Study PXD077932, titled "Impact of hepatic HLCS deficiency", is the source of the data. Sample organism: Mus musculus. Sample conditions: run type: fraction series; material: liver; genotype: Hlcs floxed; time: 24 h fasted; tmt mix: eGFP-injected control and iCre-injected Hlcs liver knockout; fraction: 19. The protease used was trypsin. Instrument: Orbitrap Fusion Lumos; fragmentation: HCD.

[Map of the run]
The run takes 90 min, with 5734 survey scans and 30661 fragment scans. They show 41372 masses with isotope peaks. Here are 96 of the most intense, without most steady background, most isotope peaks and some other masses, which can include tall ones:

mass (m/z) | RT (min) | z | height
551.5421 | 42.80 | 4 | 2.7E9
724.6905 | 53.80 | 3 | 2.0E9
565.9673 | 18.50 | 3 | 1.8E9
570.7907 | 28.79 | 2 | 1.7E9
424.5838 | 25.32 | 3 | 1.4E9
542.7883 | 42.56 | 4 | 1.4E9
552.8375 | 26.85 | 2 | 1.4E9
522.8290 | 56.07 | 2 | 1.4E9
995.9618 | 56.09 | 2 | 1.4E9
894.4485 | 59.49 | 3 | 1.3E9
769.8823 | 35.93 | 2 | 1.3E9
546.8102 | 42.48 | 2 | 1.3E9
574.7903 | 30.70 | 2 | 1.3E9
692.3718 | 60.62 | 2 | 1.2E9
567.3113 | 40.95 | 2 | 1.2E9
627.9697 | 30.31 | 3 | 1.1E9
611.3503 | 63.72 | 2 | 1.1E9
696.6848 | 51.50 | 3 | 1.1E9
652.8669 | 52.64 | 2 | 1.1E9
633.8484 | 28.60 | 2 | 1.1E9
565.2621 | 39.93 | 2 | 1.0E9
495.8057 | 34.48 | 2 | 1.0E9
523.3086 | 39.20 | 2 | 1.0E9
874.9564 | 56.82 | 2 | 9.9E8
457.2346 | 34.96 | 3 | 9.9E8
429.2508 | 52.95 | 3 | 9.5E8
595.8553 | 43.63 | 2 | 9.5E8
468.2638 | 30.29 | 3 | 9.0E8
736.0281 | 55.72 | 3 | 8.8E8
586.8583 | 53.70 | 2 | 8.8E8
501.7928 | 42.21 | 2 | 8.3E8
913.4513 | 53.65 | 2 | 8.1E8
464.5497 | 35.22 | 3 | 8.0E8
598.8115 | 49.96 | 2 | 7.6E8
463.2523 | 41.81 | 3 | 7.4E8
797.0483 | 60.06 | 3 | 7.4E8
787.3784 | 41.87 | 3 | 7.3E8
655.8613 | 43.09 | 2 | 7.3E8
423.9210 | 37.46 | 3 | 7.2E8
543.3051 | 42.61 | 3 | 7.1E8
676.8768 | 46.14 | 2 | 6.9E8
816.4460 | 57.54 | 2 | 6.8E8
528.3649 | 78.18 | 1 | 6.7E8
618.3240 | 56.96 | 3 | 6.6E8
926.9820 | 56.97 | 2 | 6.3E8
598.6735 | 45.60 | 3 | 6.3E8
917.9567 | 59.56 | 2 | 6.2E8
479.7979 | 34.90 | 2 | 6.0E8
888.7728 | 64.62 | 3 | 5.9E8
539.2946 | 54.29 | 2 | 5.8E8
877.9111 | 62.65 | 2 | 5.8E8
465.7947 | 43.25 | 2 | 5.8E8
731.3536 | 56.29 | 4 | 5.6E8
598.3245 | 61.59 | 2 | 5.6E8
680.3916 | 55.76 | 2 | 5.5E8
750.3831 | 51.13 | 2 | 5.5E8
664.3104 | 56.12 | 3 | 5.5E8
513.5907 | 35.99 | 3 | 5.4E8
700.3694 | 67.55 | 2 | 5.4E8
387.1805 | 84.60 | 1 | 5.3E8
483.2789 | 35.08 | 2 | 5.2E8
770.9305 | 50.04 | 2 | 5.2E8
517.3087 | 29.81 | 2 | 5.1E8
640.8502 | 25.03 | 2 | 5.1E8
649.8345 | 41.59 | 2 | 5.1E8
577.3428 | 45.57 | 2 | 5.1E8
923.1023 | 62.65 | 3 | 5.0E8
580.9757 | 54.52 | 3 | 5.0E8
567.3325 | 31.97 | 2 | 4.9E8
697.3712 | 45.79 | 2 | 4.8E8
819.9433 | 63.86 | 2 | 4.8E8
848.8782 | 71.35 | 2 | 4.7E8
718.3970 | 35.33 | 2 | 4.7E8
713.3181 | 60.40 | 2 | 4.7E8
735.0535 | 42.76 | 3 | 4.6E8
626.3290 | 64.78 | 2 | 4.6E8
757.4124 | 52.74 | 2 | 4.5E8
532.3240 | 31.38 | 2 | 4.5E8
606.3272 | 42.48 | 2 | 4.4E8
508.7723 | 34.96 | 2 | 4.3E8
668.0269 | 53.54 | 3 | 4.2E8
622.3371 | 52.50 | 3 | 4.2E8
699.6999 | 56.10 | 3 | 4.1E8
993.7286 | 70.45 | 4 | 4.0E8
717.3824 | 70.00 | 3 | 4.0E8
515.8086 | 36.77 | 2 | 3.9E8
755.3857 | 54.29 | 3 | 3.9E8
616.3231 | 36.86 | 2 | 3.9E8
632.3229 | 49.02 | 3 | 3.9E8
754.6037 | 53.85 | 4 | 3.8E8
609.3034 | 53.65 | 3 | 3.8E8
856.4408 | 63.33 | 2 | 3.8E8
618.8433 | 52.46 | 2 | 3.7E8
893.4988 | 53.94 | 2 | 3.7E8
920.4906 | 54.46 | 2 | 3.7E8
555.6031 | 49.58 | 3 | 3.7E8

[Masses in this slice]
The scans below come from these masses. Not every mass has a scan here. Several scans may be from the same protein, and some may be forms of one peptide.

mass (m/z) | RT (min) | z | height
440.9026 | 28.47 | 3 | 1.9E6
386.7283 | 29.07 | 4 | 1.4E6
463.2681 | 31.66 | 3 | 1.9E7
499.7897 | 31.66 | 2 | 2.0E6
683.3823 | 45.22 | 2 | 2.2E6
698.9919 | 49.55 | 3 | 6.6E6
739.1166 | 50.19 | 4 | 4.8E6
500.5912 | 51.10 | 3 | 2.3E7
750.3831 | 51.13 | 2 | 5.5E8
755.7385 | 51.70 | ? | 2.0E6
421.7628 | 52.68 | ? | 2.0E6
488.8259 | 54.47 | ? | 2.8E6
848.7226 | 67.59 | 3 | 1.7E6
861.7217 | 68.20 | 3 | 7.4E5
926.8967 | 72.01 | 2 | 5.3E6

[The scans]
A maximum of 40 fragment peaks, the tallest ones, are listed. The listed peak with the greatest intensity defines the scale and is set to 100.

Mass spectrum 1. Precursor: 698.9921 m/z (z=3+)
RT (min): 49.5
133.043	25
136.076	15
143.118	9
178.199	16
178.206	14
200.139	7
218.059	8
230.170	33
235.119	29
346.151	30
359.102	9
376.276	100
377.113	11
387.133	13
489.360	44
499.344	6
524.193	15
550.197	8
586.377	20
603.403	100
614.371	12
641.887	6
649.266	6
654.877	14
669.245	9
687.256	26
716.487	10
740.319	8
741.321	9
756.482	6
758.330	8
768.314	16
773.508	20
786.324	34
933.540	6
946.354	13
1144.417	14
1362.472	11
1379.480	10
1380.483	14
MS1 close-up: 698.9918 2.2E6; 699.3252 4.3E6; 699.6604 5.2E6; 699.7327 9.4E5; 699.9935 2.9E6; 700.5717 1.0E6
Ions assigned: 376.276: y1, 489.360: y2, 603.403: y3, 716.487: y4, 773.508: y5, 933.540: y6, 235.119: b2, 524.193: b4, 687.256: b5, 786.324: b6, 946.354: b7, 1379.480: b11, 586.377: y3-NH3, 756.482: y5-NH3, 346.151: b3-H2O, 669.245: b5-H2O, 768.314: b6-H2O, 1144.417: b9-H2O, 758.330: a6, 218.059: int C[Carbamidomethyl]G, 359.102: int C[Carbamidomethyl]TD-H2O, 377.113: int C[Carbamidomethyl]TD, 387.133: int PEC[Carbamidomethyl], 550.197: int PEC[Carbamidomethyl]Y, 649.266: int PEC[Carbamidomethyl]YV, 133.043: imm C(cam), 136.076: imm Y, 230.170: intact tag, 1380.483: b11 isotope
Peptide: HPEC[Carbamidomethyl]YVC[Carbamidomethyl]TDC[Carbamidomethyl]GINLK[TMT6plex] (confidence 99%)
Protein: PDZ and LIM domain protein 1 (Pdlim1, O70400)

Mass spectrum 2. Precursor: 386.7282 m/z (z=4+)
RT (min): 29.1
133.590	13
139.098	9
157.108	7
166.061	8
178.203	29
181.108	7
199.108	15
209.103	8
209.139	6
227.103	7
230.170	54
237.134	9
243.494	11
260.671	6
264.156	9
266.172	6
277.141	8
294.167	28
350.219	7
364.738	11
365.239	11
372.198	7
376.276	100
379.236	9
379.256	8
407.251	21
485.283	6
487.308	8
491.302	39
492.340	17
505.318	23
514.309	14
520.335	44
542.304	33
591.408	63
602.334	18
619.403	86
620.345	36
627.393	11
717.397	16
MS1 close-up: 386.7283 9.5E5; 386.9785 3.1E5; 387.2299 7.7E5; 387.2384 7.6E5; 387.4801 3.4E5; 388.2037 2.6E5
Ions assigned: 376.276: y1, 491.302: y2, 620.345: y3, 717.397: y4, 294.167: b2, 407.251: b3, 520.335: b4, 260.671: b4++, 619.403: b5, 602.334: y3-H2O, 277.141: b2-NH3, 266.172: a2, 379.256: a3, 492.340: a4, 591.408: a5, 181.108: int HA-CO, 199.108: int PE-CO, 209.103: int HA, 209.139: int VH-CO, 227.103: int PE, 237.134: int VH, 350.219: int LVH, 230.170: intact tag
Peptide: RHLLVHAPEDK[TMT6plex] (confidence 99%)
Protein: ATP-citrate synthase (Acly, Q91V92)

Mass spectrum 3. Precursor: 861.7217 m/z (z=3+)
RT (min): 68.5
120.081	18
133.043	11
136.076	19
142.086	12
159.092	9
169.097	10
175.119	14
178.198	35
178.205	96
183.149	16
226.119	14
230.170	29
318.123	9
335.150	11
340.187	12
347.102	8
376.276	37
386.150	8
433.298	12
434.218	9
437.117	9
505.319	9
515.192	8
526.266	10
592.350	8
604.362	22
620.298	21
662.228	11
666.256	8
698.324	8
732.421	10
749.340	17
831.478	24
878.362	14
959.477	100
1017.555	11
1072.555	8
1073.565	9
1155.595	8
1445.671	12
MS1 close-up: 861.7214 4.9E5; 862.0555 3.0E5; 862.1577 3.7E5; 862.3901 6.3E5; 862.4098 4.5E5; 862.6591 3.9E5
Ions assigned: 175.119: y1, 335.150: y2, 434.218: y3, 620.298: y4, 749.340: y5, 959.477: y7, 1072.555: y8, 347.102: b3, 666.256: b6, 318.123: y2-NH3, 1155.595: y9-CH4SO, 133.043: a1, 340.187: int PIE, 386.150: int PQC[Carbamidomethyl], 437.117: int C[Carbamidomethyl]EM[Oxidation], 515.192: int PQC[Carbamidomethyl]E, 526.266: int PIEW, 662.228: int PQC[Carbamidomethyl]EM[Oxidation], 120.081: imm F, 159.092: imm W, 1073.565: y8 isotope
Peptide: C[Carbamidomethyl]GETAFIAPQC[Carbamidomethyl]EM[Oxidation]IPIEWVC[Carbamidomethyl]R (confidence 90%)
Protein: Bifunctional phosphoribosylaminoimidazole carboxylase/phosphoribosylaminoimidazole succinocarboxamide synthetase (Paics, Q9DCL9)

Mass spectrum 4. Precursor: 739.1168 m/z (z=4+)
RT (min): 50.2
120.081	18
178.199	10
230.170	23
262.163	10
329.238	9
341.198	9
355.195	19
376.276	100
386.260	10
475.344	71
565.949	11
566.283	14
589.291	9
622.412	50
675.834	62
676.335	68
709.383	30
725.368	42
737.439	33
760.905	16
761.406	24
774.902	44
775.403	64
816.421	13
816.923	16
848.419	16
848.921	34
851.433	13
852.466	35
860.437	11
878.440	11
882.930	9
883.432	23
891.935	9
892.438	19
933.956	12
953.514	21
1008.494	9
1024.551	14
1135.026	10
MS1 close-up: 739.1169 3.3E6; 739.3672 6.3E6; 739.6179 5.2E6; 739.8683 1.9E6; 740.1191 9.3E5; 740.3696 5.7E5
Ions assigned: 376.276: y1, 475.344: y2, 622.412: y3, 737.439: y4, 852.466: y5, 953.514: y6, 1024.551: y7, 329.238: b1, 386.260: b2, 262.163: b3++, 709.383: b5, 355.195: b5++, 1008.494: b8, 675.834: b11++, 725.368: b12++, 774.902: b13++, 848.419: b14++, 565.949: b14+++, 891.935: b15++, 882.930: b15-H2O++, 120.081: imm F, 230.170: intact tag, 566.283: b14+++ isotope, 676.335: b11++ isotope, 775.403: b13++ isotope
Peptide: [TMT6plex]-VGHGEPSDRADVVM[Oxidation]SM[Oxidation]ATDDFVK[TMT6plex] (confidence 99%)
Protein: Hydroxysteroid dehydrogenase-like protein 2 (Hsdl2, Q2TPA8)

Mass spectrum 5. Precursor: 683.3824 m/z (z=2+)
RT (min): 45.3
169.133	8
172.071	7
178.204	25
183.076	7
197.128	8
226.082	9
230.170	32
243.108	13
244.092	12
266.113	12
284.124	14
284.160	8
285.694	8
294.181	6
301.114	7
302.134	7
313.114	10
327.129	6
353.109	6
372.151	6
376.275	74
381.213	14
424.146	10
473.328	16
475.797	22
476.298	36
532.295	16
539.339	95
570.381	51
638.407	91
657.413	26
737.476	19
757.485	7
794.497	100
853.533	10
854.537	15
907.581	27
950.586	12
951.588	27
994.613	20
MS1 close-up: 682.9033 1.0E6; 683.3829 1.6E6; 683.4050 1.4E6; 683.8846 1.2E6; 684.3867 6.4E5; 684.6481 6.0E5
Ions assigned: 376.275: y1, 539.339: y2, 638.407: y3, 737.476: y4, 794.497: y5, 907.581: y6, 994.613: y7, 243.108: b3, 372.151: b4, 226.082: b3-NH3, 172.071: int GN, 244.092: int NE, 301.114: int GNE, 230.170: intact tag
Peptide: AGNESLGVVYK[TMT6plex] (confidence 99%)
Protein: RING finger protein 113A (Rnf113a2, Q9D7A3)

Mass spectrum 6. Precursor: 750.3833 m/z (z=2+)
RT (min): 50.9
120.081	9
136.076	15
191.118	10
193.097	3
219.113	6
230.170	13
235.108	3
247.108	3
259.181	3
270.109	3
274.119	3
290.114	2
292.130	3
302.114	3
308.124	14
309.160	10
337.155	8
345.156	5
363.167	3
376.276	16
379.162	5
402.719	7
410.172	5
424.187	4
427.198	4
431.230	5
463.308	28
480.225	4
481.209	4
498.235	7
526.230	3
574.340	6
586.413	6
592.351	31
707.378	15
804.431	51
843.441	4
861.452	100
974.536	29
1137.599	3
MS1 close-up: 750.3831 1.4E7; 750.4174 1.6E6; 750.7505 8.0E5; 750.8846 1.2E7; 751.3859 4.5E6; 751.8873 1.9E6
Ions assigned: 376.276: y1, 463.308: y2, 592.351: y3, 707.378: y4, 804.431: y5, 861.452: y6, 431.230: y6++, 974.536: y7, 1137.599: y8, 219.113: b2, 363.167: b4, 526.230: b5, 574.340: y3-H2O, 843.441: y6-H2O, 345.156: b4-H2O, 191.118: a2, 498.235: a5, 235.108: int FS, 270.109: int GPD, 274.119: int FSG-H2O, 290.114: int SGY-H2O, 292.130: int FSG, 308.124: int SGY, 120.081: imm F, 136.076: imm Y, 230.170: intact tag
Peptide: AFSGYLGPDESK[TMT6plex] (confidence 99%)
Protein: S-formylglutathione hydrolase (Esd, Q9R0P3)

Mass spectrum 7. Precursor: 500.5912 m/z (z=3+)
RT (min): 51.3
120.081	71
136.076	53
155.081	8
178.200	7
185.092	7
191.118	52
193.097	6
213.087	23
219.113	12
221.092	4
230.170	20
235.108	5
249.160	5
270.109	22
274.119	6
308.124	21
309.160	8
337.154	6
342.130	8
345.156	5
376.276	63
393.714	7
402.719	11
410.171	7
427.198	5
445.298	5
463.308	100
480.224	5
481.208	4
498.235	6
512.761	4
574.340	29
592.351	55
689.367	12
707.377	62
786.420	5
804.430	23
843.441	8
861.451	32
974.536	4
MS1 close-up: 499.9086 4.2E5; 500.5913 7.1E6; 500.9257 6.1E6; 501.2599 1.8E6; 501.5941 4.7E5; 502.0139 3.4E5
Same neutral mass as scan 6, at another charge and at about the same time. Shared peaks include scan 6's b2, y1, y2, y3, y4, y5, y6 and y7.
Ions assigned: 376.276: y1, 463.308: y2, 592.351: y3, 707.377: y4, 804.430: y5, 402.719: y5++, 861.451: y6, 974.536: y7, 219.113: b2, 445.298: y2-H2O, 574.340: y3-H2O, 689.367: y4-H2O, 786.420: y5-H2O, 393.714: y5-H2O++, 843.441: y6-H2O, 345.156: b4-H2O, 191.118: a2, 155.081: int GP, 185.092: int PD-CO, 193.097: int GY-CO, 213.087: int PD, 221.092: int GY, 235.108: int FS, 270.109: int GPD, 308.124: int SGY, 342.130: int PDE, 120.081: imm F, 136.076: imm Y, 230.170: intact tag
Peptide: AFSGYLGPDESK[TMT6plex] (confidence 99%)
Protein: S-formylglutathione hydrolase (Esd, Q9R0P3)

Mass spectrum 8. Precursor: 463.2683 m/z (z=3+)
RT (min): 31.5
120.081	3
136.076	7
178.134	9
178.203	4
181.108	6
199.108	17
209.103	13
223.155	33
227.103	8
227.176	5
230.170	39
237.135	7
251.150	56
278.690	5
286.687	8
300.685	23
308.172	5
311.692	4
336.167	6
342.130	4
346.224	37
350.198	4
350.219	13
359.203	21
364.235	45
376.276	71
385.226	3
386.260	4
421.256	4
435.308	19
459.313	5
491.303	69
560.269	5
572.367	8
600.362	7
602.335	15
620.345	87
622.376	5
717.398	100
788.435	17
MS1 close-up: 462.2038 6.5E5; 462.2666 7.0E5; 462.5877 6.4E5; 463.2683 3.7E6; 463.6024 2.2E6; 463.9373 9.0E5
Relative to scan 2, the neutral mass is about 156.10 Da lighter. Recurring here: that scan's y1, y2, y3 and y4. Shifted by that mass: scan 2's b3 to 251.150 (b2 here), b4 to 364.235 (b3 here).
Ions assigned: 376.276: y1, 491.303: y2, 620.345: y3, 717.398: y4, 359.203: y4++, 788.435: y5, 251.150: b2, 364.235: b3, 600.362: b5, 300.685: b5++, 602.335: y3-H2O, 350.198: y4-H2O++, 346.224: b3-H2O, 223.155: a2, 572.367: a5, 181.108: int HA-CO, 199.108: int PE-CO, 209.103: int HA, 227.103: int PE, 227.176: int LL, 237.135: int VH, 308.172: int VHA, 342.130: int PED, 350.219: int LVH, 421.256: int LVHA, 230.170: intact tag
Peptide: HLLVHAPEDK[TMT6plex] (confidence 99%)
Protein: ATP-citrate synthase (Acly, Q91V92)

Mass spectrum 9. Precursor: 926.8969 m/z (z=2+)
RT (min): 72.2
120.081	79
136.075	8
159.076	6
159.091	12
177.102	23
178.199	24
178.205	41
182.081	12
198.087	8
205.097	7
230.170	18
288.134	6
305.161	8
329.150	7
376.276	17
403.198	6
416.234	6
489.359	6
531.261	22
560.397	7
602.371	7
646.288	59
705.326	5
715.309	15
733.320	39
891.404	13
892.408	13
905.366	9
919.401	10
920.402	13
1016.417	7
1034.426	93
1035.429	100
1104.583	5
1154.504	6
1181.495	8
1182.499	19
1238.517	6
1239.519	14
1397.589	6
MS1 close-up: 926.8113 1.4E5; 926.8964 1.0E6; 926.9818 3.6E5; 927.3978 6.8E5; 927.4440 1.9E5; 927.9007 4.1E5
Ions assigned: 182.081: y1, 329.150: y2, 416.234: b2, 531.261: b3, 646.288: b4, 733.320: b5, 919.401: b6, 1034.426: b7, 1181.495: b8, 1238.517: b9, 715.309: b5-H2O, 1016.417: b7-H2O, 705.326: a5, 891.404: a6, 159.076: int GT, 177.102: int FG-CO, 205.097: int FG, 120.081: imm F, 136.075: imm Y, 159.091: imm W, 230.170: intact tag, 892.408: a6 isotope, 1035.429: b7 isotope
Peptide: [TMT6plex]-GEDDSWDFGTGAGFY (confidence 99%)
Protein: S-formylglutathione hydrolase (Esd, Q9R0P3)

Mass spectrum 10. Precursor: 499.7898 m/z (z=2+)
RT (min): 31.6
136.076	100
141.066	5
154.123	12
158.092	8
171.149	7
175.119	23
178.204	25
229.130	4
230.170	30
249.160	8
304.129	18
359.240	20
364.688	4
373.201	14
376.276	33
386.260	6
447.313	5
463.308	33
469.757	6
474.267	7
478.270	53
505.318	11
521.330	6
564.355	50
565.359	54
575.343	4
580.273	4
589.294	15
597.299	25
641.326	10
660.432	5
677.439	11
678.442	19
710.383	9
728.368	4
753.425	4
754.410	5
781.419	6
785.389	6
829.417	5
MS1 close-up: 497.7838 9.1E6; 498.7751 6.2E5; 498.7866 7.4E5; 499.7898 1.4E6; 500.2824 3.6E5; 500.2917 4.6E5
Ions assigned: 376.276: y1, 463.308: y2, 564.355: y3, 677.439: y4, 141.066: b2-H2O, 304.129: b3-H2O, 136.076: imm Y, 230.170: intact tag
Peptide: GTYLTSK[TMT6plex] (confidence 98%)
Protein: Hydroxysteroid dehydrogenase-like protein 2 (Hsdl2, Q2TPA8)

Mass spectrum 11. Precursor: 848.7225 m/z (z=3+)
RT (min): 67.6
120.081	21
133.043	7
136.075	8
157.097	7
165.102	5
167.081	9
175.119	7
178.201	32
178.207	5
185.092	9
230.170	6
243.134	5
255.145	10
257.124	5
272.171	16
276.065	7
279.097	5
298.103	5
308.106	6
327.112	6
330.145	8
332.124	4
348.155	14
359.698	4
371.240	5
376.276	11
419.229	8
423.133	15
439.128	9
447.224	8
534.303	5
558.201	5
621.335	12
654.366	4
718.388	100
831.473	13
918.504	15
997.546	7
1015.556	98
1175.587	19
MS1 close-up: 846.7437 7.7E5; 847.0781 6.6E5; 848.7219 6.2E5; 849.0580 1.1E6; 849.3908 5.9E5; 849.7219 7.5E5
Ions assigned: 175.119: y1, 272.171: y2, 371.240: y3, 534.303: y4, 621.335: y5, 718.388: y6, 359.698: y6++, 831.473: y7, 918.504: y8, 1015.556: y9, 1175.587: y10, 157.097: b2, 255.145: y2-NH3, 997.546: y9-H2O, 167.081: int PS-H2O, 185.092: int PS, 243.134: int LE, 257.124: int GAQ, 276.065: int C[Carbamidomethyl]D, 279.097: int DY, 308.106: int FC[Carbamidomethyl], 330.145: int PSY-H2O, 348.155: int PSY, 423.133: int FC[Carbamidomethyl]D, 439.128: int C[Carbamidomethyl]DY, 447.224: int PSYV, 120.081: imm F, 133.043: imm C(cam), 136.075: imm Y
Peptide: GVFC[Carbamidomethyl]DYLEEGAQC[Carbamidomethyl]PSLPSYVPR (confidence 99%)
Protein: UDP-glucuronosyltransferase 1A9 (Ugt1a9, Q62452)

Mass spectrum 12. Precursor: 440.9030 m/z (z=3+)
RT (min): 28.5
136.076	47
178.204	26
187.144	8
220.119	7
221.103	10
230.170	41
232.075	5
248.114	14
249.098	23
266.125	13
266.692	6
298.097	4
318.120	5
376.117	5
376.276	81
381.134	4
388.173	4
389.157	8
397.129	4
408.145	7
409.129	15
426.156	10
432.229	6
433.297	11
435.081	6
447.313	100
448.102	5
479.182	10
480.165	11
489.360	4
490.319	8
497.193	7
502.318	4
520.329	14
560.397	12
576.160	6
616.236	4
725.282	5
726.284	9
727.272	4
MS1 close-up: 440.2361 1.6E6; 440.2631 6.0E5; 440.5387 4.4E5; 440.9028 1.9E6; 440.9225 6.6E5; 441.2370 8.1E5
Ions assigned: 376.276: y1, 447.313: y2, 560.397: y3, 266.125: b2, 426.156: b3, 497.193: b4, 249.098: b4++, 248.114: b2-H2O, 408.145: b3-H2O, 409.129: b3-NH3, 479.182: b4-H2O, 480.165: b4-NH3, 232.075: int C[Carbamidomethyl]A, 298.097: int HC[Carbamidomethyl], 136.076: imm Y, 230.170: intact tag
Peptide: QHC[Carbamidomethyl]AYTIAK[TMT6plex] (confidence 99%)
Protein: Hydroxysteroid dehydrogenase-like protein 2 (Hsdl2, Q2TPA8)

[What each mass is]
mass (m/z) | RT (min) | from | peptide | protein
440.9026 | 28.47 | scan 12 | QHC[Carbamidomethyl]AYTIAK[TMT6plex] | Hsdl2
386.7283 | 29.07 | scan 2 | RHLLVHAPEDK[TMT6plex] | Acly
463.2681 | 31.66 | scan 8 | HLLVHAPEDK[TMT6plex] | Acly
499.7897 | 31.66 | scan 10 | GTYLTSK[TMT6plex] | Hsdl2
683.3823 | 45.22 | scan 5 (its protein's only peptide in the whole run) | AGNESLGVVYK[TMT6plex] | Rnf113a2 (rests on one peptide)
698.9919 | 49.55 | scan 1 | HPEC[Carbamidomethyl]YVC[Carbamidomethyl]TDC[Carbamidomethyl]GINLK[TMT6plex] | Pdlim1
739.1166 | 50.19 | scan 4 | [TMT6plex]-VGHGEPSDRADVVM[Oxidation]SM[Oxidation]ATDDFVK[TMT6plex] | Hsdl2
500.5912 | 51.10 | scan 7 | AFSGYLGPDESK[TMT6plex] | Esd
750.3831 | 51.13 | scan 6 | AFSGYLGPDESK[TMT6plex] | Esd
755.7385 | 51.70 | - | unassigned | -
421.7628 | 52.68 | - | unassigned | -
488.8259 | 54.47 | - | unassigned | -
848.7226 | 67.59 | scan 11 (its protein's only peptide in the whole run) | GVFC[Carbamidomethyl]DYLEEGAQC[Carbamidomethyl]PSLPSYVPR | Ugt1a9 (rests on one peptide)
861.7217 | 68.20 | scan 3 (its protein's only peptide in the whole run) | C[Carbamidomethyl]GETAFIAPQC[Carbamidomethyl]EM[Oxidation]IPIEWVC[Carbamidomethyl]R | Paics (rests on one peptide)
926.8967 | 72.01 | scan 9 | [TMT6plex]-GEDDSWDFGTGAGFY | Esd

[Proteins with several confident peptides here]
- Scans 2 and 8: 2 peptides of ATP-citrate synthase (Acly, Q91V92). These scans cover residues 167-177 of its 1091 residues.
- Scans 4, 10 and 12: 3 peptides of Hydroxysteroid dehydrogenase-like protein 2 (Hsdl2, Q2TPA8). These scans cover residues 128-134, 164-172 and 428-450 of its 490 residues.
- Scans 6, 7 and 9: 2 peptides of S-formylglutathione hydrolase (Esd, Q9R0P3). These scans cover residues 92-106 and 187-198 of its 282 residues.